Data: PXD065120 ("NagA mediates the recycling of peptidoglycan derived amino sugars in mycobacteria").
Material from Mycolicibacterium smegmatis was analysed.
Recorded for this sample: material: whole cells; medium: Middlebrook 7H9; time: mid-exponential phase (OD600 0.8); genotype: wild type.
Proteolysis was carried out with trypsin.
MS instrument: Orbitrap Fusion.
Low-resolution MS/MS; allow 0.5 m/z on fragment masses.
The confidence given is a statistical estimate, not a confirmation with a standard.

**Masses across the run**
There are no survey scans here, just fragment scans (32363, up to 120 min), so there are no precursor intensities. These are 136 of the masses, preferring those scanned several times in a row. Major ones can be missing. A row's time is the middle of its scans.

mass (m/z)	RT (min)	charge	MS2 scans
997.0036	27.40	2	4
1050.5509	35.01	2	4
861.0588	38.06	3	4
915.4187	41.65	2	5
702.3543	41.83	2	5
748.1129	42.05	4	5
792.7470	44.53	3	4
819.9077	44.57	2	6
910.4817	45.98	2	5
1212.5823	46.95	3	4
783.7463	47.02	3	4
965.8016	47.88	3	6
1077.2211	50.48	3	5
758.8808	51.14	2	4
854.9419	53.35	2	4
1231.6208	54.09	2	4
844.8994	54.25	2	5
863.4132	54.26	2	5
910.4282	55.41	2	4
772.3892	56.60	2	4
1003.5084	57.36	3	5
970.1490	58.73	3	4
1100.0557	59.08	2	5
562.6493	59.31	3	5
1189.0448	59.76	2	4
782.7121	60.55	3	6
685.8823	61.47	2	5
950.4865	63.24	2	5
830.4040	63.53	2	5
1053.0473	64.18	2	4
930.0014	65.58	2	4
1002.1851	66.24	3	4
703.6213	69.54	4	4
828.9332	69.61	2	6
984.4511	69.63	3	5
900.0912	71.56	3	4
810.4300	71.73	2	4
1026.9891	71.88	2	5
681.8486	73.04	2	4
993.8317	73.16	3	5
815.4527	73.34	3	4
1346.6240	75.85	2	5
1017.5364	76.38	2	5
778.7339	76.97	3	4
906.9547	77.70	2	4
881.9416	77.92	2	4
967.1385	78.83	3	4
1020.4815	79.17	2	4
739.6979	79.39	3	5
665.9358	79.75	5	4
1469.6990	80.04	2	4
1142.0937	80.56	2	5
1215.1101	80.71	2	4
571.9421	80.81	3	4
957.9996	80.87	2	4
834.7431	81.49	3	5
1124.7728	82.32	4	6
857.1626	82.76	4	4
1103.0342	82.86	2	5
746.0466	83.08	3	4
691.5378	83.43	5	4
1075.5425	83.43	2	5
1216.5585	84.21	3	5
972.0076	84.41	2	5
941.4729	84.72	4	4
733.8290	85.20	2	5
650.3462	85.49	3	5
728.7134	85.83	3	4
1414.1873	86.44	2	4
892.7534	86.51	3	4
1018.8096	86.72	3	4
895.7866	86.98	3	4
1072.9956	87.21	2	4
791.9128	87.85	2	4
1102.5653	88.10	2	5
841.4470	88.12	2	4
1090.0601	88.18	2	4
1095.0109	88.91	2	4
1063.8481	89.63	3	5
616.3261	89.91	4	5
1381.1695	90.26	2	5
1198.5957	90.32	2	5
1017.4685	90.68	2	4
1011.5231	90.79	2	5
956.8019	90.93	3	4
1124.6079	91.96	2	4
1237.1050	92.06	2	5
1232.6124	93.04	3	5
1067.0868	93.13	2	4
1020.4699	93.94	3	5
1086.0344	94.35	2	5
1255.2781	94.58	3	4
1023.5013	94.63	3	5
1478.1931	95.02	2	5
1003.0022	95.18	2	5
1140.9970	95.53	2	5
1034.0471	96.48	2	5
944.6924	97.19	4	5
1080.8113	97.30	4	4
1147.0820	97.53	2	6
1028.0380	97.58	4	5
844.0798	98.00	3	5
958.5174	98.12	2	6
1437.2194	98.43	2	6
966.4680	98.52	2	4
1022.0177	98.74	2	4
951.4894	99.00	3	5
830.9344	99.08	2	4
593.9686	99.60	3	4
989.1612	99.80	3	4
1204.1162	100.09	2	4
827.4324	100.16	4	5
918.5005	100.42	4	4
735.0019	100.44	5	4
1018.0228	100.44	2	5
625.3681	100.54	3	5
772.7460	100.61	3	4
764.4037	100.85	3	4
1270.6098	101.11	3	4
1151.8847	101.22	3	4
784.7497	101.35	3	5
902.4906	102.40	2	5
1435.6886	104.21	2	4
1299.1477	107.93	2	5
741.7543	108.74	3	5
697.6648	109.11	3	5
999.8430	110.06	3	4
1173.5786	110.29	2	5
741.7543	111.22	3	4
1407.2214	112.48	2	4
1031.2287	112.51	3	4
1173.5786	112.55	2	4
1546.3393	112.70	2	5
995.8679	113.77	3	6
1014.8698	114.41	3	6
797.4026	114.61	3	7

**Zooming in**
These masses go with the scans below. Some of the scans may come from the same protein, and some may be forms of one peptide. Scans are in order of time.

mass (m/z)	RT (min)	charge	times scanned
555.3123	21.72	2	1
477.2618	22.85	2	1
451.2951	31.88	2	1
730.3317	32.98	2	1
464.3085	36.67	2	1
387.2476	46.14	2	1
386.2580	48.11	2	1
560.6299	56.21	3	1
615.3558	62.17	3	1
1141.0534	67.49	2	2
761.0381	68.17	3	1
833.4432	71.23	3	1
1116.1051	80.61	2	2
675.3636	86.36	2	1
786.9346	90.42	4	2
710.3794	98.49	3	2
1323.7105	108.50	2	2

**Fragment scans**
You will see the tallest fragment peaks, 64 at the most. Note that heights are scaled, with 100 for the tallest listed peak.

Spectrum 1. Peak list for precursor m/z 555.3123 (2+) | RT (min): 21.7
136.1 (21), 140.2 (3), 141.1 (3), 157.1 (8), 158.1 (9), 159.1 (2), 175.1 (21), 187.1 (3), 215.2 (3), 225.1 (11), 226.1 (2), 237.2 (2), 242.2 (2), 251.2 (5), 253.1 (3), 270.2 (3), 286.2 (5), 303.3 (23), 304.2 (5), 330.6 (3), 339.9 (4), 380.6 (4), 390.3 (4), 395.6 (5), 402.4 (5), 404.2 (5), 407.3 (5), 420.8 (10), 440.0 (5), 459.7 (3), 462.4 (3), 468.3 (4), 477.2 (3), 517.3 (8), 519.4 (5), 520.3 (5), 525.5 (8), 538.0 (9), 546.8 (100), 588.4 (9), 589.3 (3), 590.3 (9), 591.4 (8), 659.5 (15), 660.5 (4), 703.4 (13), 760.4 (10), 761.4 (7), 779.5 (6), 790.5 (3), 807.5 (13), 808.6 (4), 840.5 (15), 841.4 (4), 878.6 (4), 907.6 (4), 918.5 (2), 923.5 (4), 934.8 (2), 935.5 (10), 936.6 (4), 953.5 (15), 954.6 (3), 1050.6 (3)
Candidate sequences:
- RLHLASEAGR	99%
From: Phenylalanine--tRNA ligase beta subunit (pheT, I7G3K9)
Matched peaks:
- 157.1: y1-H2O
- 158.1: y1-NH3
- 175.1: y1
- 215.2: y2-NH3
- 242.2: a2
- 253.1: b2-NH3
- 270.2: b2
- 286.2: y3-NH3
- 303.3: y3
- 390.3: b3-NH3
- 407.3: b3
- 420.8: y8^2+
- 519.4: y5
- 520.3: b4
- 590.3: y6
- 591.4: b5
- 703.4: y7
- 779.5: a7
- 790.5: b7-NH3
- 807.5: b7
- 808.6: b7 M+1
- 840.5: y8
- 841.4: y8 M+1
- 878.6: b8
- 918.5: b9-NH3
- 935.5: b9
- 953.5: y9
- 954.6: y9 M+1

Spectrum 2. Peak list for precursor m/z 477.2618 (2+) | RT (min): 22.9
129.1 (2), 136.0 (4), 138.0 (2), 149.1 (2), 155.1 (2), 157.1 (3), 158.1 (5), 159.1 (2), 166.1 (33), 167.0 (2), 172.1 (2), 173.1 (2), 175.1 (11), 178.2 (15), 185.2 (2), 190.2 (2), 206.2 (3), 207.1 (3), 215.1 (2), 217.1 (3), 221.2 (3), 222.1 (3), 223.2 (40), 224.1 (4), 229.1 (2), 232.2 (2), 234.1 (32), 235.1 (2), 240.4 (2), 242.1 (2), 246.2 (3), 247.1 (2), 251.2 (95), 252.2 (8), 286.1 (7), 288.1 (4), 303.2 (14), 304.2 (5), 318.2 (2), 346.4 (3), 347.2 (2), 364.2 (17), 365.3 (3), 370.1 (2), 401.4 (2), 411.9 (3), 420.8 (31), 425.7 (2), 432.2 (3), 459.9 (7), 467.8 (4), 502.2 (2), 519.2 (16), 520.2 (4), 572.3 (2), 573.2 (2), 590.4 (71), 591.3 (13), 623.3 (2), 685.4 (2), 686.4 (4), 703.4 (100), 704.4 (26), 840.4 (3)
Against scan 1, the neutral mass is about 156.10 Da lighter. The peaks in common include scan 1's y1, y3, y5, y6, y7, y8 and y8^2+. Shifted by that mass: that scan's b3 to 251.2 (b2 here), b4 to 364.2 (b3 here).
Candidate sequences:
- LHLASEAGR	99%
From: Phenylalanine--tRNA ligase beta subunit (pheT, I7G3K9)
Matched peaks:
- 157.1: y1-H2O
- 175.1: y1
- 215.1: y2-NH3
- 223.2: a2
- 232.2: y2
- 251.2: b2
- 303.2: y3
- 364.2: b3
- 365.3: b3 M+1
- 420.8: y8^2+
- 432.2: y4
- 502.2: y5-NH3
- 519.2: y5
- 520.2: y5 M+1
- 572.3: y6-H2O
- 573.2: y6-NH3
- 590.4: y6
- 591.3: y6 M+1
- 685.4: y7-H2O
- 686.4: y7-NH3
- 703.4: y7
- 840.4: y8

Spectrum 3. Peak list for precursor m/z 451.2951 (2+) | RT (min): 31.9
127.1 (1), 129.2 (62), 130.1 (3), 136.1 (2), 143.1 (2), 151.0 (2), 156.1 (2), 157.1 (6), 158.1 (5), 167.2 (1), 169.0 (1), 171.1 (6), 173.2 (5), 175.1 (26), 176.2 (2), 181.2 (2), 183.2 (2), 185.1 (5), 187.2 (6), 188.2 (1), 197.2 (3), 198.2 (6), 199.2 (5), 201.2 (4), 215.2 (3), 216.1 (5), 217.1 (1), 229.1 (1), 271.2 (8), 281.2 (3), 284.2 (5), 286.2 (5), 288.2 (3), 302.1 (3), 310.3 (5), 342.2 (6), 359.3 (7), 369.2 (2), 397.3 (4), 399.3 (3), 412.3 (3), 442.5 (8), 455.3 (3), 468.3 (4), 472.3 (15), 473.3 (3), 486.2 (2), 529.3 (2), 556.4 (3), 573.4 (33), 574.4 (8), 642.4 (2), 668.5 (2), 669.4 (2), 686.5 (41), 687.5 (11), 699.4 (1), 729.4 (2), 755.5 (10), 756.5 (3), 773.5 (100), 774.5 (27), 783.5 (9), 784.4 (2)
Candidate sequences:
- KSLTLALR	99%
From: Phenylalanine--tRNA ligase beta subunit (pheT, I7G3K9)
Matched peaks:
- 157.1: y1-H2O
- 175.1: y1
- 198.2: b2-H2O
- 216.1: b2
- 271.2: y2-NH3
- 288.2: y2
- 342.2: y3-NH3
- 359.3: y3
- 412.3: b4-H2O
- 442.5: parent-H2O^2+
- 472.3: y4
- 473.3: y4 M+1
- 556.4: y5-NH3
- 573.4: y5
- 574.4: y5 M+1
- 668.5: y6-H2O
- 686.5: y6
- 687.5: y6 M+1
- 755.5: y7-H2O
- 773.5: y7
- 774.5: y7 M+1

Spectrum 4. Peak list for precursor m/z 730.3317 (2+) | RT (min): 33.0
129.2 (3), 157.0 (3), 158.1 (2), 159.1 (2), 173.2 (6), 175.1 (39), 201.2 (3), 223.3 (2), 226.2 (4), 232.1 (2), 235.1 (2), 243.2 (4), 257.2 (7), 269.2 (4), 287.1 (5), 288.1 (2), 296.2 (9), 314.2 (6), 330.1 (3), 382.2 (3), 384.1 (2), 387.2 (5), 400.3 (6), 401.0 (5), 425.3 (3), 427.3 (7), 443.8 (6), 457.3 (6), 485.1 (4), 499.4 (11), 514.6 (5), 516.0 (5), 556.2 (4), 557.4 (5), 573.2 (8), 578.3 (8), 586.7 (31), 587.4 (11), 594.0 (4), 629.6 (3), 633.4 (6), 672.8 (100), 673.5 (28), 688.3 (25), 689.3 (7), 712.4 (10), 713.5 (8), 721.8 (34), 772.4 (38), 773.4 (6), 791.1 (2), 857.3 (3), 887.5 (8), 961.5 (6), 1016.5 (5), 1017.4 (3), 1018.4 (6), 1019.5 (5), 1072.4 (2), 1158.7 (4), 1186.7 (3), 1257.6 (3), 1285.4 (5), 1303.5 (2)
Candidate sequences:
- DGDREDWSGPAVR	99%
From: Phenylalanine--tRNA ligase beta subunit (pheT, I7G3K9)
Matched peaks:
- 173.2: b2
- 175.1: y1
- 257.2: y2-NH3
- 425.3: y4-NH3
- 427.3: b4-NH3
- 499.4: y5
- 556.2: b5-NH3
- 573.2: b5
- 586.7: y10^2+
- 672.8: y12^2+
- 688.3: b6
- 689.3: b6 M+1
- 721.8: parent-H2O^2+
- 772.4: y7
- 773.4: y7 M+1
- 857.3: b7-NH3
- 887.5: y8
- 961.5: b8
- 1016.5: y9
- 1017.4: y9 M+1
- 1018.4: b9
- 1186.7: b11
- 1257.6: a12
- 1285.4: b12

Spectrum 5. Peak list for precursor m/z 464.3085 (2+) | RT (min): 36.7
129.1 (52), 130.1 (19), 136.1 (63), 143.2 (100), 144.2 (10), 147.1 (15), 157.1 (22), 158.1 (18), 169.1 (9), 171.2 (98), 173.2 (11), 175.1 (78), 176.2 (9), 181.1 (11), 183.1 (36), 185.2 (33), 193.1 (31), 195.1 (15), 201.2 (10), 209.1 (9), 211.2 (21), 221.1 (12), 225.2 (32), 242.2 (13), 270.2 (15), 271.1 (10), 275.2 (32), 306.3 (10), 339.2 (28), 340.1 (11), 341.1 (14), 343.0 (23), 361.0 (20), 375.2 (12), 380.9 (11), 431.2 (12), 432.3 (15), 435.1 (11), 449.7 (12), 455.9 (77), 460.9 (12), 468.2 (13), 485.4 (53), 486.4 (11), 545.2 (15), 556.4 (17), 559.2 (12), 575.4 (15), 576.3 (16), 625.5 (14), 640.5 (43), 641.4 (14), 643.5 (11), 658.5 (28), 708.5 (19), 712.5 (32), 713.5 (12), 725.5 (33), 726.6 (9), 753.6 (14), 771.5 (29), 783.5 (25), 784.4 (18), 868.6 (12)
Candidate sequences:
- RLLLSGIR	90%
From: Phenylalanine--tRNA ligase beta subunit (pheT, I7G3K9)
Matched peaks:
- 129.1: a1
- 157.1: y1-H2O
- 175.1: y1
- 242.2: a2
- 270.2: b2
- 432.3: y4
- 545.2: y5
- 640.5: b6
- 641.4: b6 M+1
- 658.5: y6
- 753.6: b7
- 771.5: y7

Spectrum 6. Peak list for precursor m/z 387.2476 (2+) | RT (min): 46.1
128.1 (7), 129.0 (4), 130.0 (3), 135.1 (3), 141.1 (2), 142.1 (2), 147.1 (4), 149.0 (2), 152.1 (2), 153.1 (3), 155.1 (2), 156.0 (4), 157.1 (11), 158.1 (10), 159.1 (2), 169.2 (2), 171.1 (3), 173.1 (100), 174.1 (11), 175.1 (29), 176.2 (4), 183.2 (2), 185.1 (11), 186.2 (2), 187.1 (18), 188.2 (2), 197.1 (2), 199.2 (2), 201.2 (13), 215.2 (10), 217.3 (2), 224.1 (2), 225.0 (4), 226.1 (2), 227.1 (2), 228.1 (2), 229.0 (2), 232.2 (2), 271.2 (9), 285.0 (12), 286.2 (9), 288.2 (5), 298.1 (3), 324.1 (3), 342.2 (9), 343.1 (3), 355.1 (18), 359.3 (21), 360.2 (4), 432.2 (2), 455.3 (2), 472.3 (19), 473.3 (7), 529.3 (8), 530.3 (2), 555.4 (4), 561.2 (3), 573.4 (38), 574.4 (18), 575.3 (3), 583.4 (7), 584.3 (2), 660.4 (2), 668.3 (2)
Relative to scan 3, this peptide measures about 128.10 Da lighter. Shared peaks include scan 3's y1, y2, y3, y4 and y5.
Candidate sequences:
- SLTLALR	99%
From: Phenylalanine--tRNA ligase beta subunit (pheT, I7G3K9)
Matched peaks:
- 157.1: y1-H2O
- 173.1: a2
- 175.1: y1
- 201.2: b2
- 271.2: y2-NH3
- 288.2: y2
- 342.2: y3-NH3
- 359.3: y3
- 360.2: y3 M+1
- 472.3: y4
- 473.3: y4 M+1
- 555.4: y5-H2O
- 573.4: y5
- 574.4: y5 M+1

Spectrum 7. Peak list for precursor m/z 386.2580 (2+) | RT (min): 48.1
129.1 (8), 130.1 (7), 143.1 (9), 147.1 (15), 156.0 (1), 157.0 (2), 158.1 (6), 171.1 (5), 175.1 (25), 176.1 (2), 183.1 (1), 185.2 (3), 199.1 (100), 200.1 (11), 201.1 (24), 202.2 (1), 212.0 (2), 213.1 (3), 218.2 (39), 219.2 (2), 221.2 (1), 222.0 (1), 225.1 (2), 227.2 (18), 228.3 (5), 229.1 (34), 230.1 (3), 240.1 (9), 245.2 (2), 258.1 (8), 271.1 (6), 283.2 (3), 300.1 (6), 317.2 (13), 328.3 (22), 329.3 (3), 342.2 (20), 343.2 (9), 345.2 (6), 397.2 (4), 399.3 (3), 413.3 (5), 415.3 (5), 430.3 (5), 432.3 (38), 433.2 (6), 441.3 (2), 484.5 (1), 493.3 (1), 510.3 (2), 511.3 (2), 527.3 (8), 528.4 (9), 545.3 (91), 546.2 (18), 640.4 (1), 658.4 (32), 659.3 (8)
Compared with scan 5, the neutral mass is about 156.10 Da lighter. The peaks in common include that scan's y1, y4, y5 and y6.
Candidate sequences:
- LLLSGIR	99%
From: Phenylalanine--tRNA ligase beta subunit (pheT, I7G3K9)
Matched peaks:
- 158.1: y1-NH3
- 175.1: y1
- 199.1: a2
- 227.2: b2
- 328.3: y3-NH3
- 345.2: y3
- 399.3: a4
- 415.3: y4-NH3
- 432.3: y4
- 433.2: y4 M+1
- 527.3: y5-H2O
- 528.4: y5-NH3
- 545.3: y5
- 546.2: y5 M+1
- 658.4: y6
- 659.3: y6 M+1

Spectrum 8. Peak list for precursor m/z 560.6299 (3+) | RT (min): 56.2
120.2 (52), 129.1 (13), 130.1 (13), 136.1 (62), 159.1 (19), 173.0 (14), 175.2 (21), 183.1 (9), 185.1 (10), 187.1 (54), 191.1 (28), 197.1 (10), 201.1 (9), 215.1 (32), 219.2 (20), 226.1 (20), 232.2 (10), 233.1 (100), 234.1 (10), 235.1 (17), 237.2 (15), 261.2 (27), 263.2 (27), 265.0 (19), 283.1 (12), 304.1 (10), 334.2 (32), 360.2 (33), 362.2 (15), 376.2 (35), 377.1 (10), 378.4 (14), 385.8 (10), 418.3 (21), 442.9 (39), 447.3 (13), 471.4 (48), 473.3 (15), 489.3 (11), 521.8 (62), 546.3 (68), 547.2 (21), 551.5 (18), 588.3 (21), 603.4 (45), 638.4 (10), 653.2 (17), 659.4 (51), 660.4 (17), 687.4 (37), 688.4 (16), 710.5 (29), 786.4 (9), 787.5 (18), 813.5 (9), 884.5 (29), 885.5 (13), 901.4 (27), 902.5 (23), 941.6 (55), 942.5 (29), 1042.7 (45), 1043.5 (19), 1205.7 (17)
Candidate sequences:
- LFDVYTGPQIGEGRK	99%
From: Phenylalanine--tRNA ligase beta subunit (pheT, I7G3K9)
Matched peaks:
- 120.2: immonium F
- 129.1: y1-H2O
- 130.1: y1-NH3
- 136.1: immonium Y
- 233.1: a2
- 261.2: b2
- 263.2: y7^3+
- 360.2: y3
- 376.2: b3
- 377.1: b3 M+1
- 442.9: y8^2+
- 447.3: b8^2+ or a4
- 471.4: y9^2+
- 489.3: y4
- 521.8: y10^2+
- 546.3: y5
- 547.2: y5 M+1
- 603.4: y11^2+
- 638.4: b5
- 653.2: y12^2+
- 659.4: y6
- 660.4: y6 M+1
- 710.5: y13^2+
- 787.5: y7
- 884.5: y8
- 885.5: y8 M+1
- 941.6: y9
- 942.5: y9 M+1
- 1042.7: y10
- 1043.5: y10 M+1
- 1205.7: y11

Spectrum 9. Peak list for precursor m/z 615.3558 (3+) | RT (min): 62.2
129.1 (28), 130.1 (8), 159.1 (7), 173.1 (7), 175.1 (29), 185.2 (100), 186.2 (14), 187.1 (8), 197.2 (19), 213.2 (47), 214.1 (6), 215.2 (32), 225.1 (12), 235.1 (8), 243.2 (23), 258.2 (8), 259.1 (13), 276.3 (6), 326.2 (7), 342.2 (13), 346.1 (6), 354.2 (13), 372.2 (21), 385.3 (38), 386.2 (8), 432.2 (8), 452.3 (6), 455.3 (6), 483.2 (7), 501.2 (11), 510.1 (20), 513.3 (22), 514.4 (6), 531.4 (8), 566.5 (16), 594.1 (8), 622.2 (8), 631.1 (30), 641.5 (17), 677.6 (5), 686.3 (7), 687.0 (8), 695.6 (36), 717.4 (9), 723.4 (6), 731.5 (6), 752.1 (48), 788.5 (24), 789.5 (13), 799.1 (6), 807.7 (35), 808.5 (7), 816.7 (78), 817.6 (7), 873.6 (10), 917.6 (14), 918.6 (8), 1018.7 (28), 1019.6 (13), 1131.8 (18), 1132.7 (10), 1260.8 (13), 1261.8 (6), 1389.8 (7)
Candidate sequences:
- VIEIEELTEFKKPIR	99%
From: Phenylalanine--tRNA ligase beta subunit (pheT, I7G3K9)
Matched peaks:
- 175.1: y1
- 185.2: a2
- 213.2: b2
- 342.2: b3
- 385.3: y3
- 386.2: y3 M+1
- 455.3: b4
- 510.1: y8^2+
- 513.3: y4
- 514.4: y4 M+1
- 566.5: y9^2+
- 631.1: y10^2+
- 641.5: y5
- 695.6: y11^2+
- 752.1: y12^2+
- 788.5: y6
- 789.5: y6 M+1
- 807.7: y13-H2O^2+
- 816.7: y13^2+
- 917.6: y7
- 918.6: y7 M+1
- 1018.7: y8
- 1019.6: y8 M+1
- 1131.8: y9
- 1132.7: y9 M+1
- 1260.8: y10
- 1261.8: y10 M+1
- 1389.8: y11

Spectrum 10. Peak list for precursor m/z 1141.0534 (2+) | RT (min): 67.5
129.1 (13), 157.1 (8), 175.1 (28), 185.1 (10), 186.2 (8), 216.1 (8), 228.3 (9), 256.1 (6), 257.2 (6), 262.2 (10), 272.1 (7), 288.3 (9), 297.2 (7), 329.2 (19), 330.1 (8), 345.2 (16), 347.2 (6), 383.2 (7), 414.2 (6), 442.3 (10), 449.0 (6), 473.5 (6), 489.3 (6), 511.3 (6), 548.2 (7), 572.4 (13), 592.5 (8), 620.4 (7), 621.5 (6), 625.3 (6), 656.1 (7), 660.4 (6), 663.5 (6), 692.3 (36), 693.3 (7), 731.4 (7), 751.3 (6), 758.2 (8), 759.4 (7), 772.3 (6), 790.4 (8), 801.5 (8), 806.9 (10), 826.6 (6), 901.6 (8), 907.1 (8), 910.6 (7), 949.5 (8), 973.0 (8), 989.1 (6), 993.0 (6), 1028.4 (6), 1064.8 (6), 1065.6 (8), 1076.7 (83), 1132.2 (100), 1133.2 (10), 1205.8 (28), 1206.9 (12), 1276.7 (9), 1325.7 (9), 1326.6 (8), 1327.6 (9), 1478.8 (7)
Candidate sequences:
- EPAGPWGPGRPTEAADAFEAVR	90%
From: Phenylalanine--tRNA ligase beta subunit (pheT, I7G3K9)
Matched peaks:
- 157.1: y1-H2O
- 175.1: y1
- 256.1: y2-H2O
- 257.2: y2-NH3
- 345.2: y3
- 692.3: y6
- 693.3: y6 M+1
- 790.4: y7-NH3
- 949.5: y9
- 1076.7: y21^2+
- 1132.2: parent-H2O^2+
- 1276.7: y12

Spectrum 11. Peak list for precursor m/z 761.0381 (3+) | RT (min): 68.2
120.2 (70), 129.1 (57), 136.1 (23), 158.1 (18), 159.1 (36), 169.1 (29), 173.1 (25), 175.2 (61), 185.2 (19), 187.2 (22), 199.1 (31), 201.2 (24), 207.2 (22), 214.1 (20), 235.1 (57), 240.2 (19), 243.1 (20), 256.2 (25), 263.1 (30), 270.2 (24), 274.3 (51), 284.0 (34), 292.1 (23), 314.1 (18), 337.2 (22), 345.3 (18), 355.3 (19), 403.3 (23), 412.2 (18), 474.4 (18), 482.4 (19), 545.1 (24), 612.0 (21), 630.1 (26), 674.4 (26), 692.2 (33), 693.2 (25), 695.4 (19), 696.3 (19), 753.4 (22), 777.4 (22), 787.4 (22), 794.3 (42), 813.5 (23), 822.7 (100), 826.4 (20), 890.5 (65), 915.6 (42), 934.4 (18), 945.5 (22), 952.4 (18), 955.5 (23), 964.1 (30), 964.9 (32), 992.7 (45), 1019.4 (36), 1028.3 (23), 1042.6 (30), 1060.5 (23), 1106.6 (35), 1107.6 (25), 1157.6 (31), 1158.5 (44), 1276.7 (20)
Same neutral mass as scan 10, at another charge. Shared peaks include that scan's y1, y3, y6 and y12.
Candidate sequences:
- EPAGPWGPGRPTEAADAFEAVR	99%
From: Phenylalanine--tRNA ligase beta subunit (pheT, I7G3K9)
Matched peaks:
- 120.2: immonium F
- 158.1: y1-NH3
- 159.1: immonium W
- 173.1: y3^2+
- 175.2: y1
- 199.1: a2
- 256.2: y2-H2O
- 270.2: a3
- 274.3: y2
- 337.2: b4-H2O
- 345.3: y3
- 355.3: b4
- 474.4: y4
- 630.1: y12-H2O^2+
- 674.4: y6-H2O
- 692.2: y6
- 695.4: b7
- 794.3: y15^2+
- 813.5: y16-H2O^2+
- 822.7: y16^2+
- 915.6: y17^2+
- 964.1: y18^2+
- 992.7: y19^2+
- 1028.3: y20^2+
- 1060.5: y10-H2O
- 1276.7: y12

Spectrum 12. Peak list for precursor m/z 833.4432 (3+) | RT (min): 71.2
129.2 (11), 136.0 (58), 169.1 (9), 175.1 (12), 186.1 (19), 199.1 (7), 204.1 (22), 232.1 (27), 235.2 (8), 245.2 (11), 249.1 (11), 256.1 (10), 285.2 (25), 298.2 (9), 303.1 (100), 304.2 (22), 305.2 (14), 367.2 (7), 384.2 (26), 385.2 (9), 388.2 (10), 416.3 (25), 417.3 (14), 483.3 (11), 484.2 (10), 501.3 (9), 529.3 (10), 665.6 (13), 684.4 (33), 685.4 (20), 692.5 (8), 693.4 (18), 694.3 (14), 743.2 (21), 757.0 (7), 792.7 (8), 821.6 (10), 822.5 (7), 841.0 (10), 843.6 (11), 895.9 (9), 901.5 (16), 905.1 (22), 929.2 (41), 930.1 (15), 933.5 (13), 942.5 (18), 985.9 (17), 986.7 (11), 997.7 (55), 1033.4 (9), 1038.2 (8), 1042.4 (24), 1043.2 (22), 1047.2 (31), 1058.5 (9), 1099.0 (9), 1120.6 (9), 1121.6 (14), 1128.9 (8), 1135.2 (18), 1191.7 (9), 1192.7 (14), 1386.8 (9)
Candidate sequences:
- C(+57.02)AAILIGDTVVGHAGELHPAVIER	99%
From: Phenylalanine--tRNA ligase beta subunit (pheT, I7G3K9)
Matched peaks:
- 175.1: y1
- 204.1: a2
- 232.1: b2
- 303.1: b3
- 304.2: y2
- 388.2: a4
- 416.3: b4
- 501.3: a5
- 529.3: b5
- 684.4: y6
- 693.4: y13^2+
- 743.2: y14^2+
- 792.7: y15^2+
- 821.6: y7
- 929.2: y18^2+
- 985.9: y19^2+
- 1042.4: y20^2+
- 1099.0: y21^2+
- 1120.6: y10
- 1191.7: y11

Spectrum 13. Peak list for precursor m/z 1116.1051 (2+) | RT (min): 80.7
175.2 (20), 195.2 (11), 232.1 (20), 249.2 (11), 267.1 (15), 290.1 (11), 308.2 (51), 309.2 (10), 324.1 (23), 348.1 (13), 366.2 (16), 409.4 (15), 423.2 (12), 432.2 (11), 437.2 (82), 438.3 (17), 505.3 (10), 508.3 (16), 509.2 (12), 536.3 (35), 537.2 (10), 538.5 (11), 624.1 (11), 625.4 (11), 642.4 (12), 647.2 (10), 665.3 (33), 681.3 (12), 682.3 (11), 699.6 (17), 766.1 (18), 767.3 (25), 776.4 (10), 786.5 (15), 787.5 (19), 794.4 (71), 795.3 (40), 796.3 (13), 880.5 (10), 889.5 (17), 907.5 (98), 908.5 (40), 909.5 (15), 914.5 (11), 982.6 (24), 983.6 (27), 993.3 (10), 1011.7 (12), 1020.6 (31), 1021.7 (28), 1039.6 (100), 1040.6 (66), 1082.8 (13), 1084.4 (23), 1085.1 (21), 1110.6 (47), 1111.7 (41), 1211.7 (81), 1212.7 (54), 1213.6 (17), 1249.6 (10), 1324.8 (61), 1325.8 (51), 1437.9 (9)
Candidate sequences:
- IGHEVEEIITAGPVSGPLTVGR	99%
From: Phenylalanine--tRNA ligase beta subunit (pheT, I7G3K9)
Matched peaks:
- 175.2: y1
- 232.1: y2
- 308.2: b3
- 432.2: y4
- 437.2: b4
- 438.3: b4 M+1
- 508.3: a5
- 536.3: b5
- 537.2: b5 M+1
- 625.4: y6-NH3 or b12^2+
- 642.4: y6
- 665.3: b6
- 681.3: y7-H2O
- 776.4: b7-H2O
- 786.5: y8
- 794.4: b7
- 795.3: b7 M+1
- 889.5: b8-H2O
- 907.5: b8
- 908.5: b8 M+1
- 982.6: y10
- 1020.6: b9
- 1039.6: y11
- 1040.6: y11 M+1
- 1110.6: y12
- 1111.7: y12 M+1
- 1211.7: y13
- 1212.7: y13 M+1
- 1249.6: b12
- 1324.8: y14
- 1325.8: y14 M+1
- 1437.9: y15

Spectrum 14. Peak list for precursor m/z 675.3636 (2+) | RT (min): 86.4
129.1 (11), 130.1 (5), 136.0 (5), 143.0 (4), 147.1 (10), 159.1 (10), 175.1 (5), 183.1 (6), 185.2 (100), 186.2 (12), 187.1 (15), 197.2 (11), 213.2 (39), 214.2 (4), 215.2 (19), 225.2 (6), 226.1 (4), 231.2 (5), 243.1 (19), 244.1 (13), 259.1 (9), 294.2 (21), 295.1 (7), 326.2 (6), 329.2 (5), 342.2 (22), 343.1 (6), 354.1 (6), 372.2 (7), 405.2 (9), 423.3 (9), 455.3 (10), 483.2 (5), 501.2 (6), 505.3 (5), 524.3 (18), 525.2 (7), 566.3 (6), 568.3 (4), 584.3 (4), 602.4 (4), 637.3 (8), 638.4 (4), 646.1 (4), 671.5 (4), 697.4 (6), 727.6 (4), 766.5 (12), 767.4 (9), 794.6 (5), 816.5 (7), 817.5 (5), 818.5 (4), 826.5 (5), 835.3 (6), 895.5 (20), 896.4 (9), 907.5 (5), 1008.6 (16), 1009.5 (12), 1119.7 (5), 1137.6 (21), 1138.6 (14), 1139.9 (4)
Compared with scan 9, this peptide measures about 494.33 Da lighter. The peaks in common include that scan's b2, b3 and b4. Moved by the same mass: scan 9's y5 to 147.1 (y1 here), y6 to 294.2 (y2 here), y7 to 423.3 (y3 here), y8 to 524.3 (y4 here), y9 to 637.3 (y5 here).
Candidate sequences:
- VIEIEELTEFK	99%
From: Phenylalanine--tRNA ligase beta subunit (pheT, I7G3K9)
Matched peaks:
- 129.1: y1-H2O
- 147.1: y1
- 185.2: a2
- 213.2: b2
- 294.2: y2
- 342.2: b3
- 405.2: y3-H2O
- 423.3: y3
- 455.3: b4
- 524.3: y4
- 525.2: y4 M+1
- 566.3: b5-H2O
- 584.3: b5
- 637.3: y5
- 638.4: y5 M+1
- 766.5: y6
- 826.5: b7
- 895.5: y7
- 896.4: y7 M+1
- 1008.6: y8
- 1009.5: y8 M+1
- 1119.7: y9-H2O
- 1137.6: y9
- 1138.6: y9 M+1

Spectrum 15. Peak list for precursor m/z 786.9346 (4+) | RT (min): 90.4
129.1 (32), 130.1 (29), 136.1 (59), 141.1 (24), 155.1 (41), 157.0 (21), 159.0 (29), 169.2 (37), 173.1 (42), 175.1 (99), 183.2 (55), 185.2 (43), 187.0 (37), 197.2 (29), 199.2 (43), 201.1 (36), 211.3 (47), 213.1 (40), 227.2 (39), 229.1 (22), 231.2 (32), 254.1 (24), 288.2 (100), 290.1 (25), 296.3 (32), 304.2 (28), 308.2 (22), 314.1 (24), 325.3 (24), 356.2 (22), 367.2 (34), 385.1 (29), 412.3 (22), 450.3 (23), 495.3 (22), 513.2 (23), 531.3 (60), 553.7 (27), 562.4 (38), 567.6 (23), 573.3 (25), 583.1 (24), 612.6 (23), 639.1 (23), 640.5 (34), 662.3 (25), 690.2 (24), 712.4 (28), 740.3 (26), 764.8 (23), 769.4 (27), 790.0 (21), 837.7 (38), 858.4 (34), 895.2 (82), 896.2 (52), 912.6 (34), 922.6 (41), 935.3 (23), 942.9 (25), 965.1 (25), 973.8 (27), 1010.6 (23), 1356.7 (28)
Candidate sequences:
- RLTQIGATVTEADPGVLTVVPPSWRPDLR	90%
From: Phenylalanine--tRNA ligase beta subunit (pheT, I7G3K9)
Matched peaks:
- 129.1: a1
- 157.0: y1-H2O
- 159.0: immonium W
- 175.1: y1
- 288.2: y2
- 385.1: y3-H2O
- 562.4: y9^2+
- 712.4: a7 or y12^2+
- 740.3: b7
- 895.2: y16^2+
- 912.6: b18^2+
- 922.6: b9-H2O
- 1356.7: b13

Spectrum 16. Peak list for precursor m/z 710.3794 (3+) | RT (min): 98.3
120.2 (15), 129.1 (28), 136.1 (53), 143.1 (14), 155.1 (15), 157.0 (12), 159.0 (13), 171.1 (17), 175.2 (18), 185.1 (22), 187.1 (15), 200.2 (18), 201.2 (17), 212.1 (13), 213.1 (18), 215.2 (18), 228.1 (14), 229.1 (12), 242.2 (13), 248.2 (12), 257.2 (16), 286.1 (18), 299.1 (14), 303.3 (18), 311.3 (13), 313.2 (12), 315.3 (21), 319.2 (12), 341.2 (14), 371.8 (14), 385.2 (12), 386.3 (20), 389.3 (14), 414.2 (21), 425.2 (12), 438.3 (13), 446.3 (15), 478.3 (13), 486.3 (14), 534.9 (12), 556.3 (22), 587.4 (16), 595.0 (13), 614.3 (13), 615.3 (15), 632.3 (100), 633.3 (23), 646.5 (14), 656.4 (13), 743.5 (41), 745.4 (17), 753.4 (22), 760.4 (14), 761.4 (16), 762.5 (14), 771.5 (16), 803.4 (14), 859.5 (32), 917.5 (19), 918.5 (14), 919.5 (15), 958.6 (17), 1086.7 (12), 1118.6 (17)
Candidate sequences:
- GAADVALFGIQQVVQPTDATK	99%
From: Phenylalanine--tRNA ligase beta subunit (pheT, I7G3K9)
Matched peaks:
- 120.2: immonium F
- 129.1: b2
- 200.2: b3
- 248.2: y2
- 315.3: b4
- 319.2: y3
- 386.3: a5
- 414.2: b5
- 615.3: y6-NH3
- 632.3: y6
- 633.3: y6 M+1
- 743.5: y7-NH3
- 745.4: b8
- 760.4: y7
- 859.5: y8
- 958.6: y9
- 1086.7: y10

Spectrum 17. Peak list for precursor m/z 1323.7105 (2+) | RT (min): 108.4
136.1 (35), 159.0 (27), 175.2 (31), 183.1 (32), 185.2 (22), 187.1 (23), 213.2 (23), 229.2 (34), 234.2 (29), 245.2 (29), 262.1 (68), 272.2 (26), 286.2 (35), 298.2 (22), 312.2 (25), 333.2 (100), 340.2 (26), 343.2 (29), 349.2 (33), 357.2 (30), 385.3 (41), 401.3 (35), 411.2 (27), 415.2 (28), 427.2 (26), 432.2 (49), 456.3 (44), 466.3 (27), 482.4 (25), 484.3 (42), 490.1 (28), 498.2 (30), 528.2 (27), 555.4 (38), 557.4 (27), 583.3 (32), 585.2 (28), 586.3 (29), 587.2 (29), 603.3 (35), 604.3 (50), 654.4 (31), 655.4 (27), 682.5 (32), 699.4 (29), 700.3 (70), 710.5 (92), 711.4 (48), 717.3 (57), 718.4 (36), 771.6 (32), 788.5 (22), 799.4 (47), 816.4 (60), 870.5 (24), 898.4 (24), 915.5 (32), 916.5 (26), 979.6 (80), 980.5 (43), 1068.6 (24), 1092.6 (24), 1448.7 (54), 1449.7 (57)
Candidate sequences:
- NFAVGDLVVVALPGTTLPGDFTISSR	99%
From: Phenylalanine--tRNA ligase beta subunit (pheT, I7G3K9)
Matched peaks:
- 175.2: y1
- 234.2: a2
- 245.2: y2-NH3 or b2-NH3
- 262.1: y2 or b2
- 333.2: b3
- 349.2: y3
- 415.2: b4-NH3
- 432.2: b4
- 586.3: b6-H2O
- 604.3: b6
- 699.4: b7-H2O
- 700.3: b7-NH3
- 710.5: y6
- 711.4: y6 M+1
- 717.3: b7
- 788.5: a8
- 799.4: b8-NH3
- 816.4: b8
- 898.4: b9-NH3
- 915.5: b9
- 979.6: y9
- 980.5: y9 M+1
- 1068.6: b11-NH3
- 1092.6: y10
- 1448.7: y14
- 1449.7: y14 M+1

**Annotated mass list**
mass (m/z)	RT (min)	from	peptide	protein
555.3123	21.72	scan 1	RLHLASEAGR	pheT
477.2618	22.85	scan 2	LHLASEAGR	pheT
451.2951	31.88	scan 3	KSLTLALR	pheT
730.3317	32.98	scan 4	DGDREDWSGPAVR	pheT
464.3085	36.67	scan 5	RLLLSGIR	pheT
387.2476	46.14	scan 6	SLTLALR	pheT
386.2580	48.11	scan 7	LLLSGIR	pheT
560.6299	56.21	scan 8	LFDVYTGPQIGEGRK	pheT
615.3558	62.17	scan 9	VIEIEELTEFKKPIR	pheT
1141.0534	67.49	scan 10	EPAGPWGPGRPTEAADAFEAVR	pheT
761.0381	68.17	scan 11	EPAGPWGPGRPTEAADAFEAVR	pheT
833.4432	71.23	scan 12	C(+57.02)AAILIGDTVVGHAGELHPAVIER	pheT
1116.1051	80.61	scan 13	IGHEVEEIITAGPVSGPLTVGR	pheT
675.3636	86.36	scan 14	VIEIEELTEFK	pheT
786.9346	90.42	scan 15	RLTQIGATVTEADPGVLTVVPPSWRPDLR	pheT
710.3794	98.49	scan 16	GAADVALFGIQQVVQPTDATK	pheT
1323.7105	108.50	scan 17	NFAVGDLVVVALPGTTLPGDFTISSR	pheT

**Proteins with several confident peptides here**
- Scans 1, 2, 3, 4, 5, 6, 7, 8, 9, 10, 11, 12, 13, 14, 15, 16 and 17: 16 peptides of Phenylalanine--tRNA ligase beta subunit (pheT, I7G3K9). These scans cover residues 33-69, 93-118, 248-255, 360-369, 408-420, 442-470, 581-601, 640-661, 686-709 and 777-798 of its 832 residues.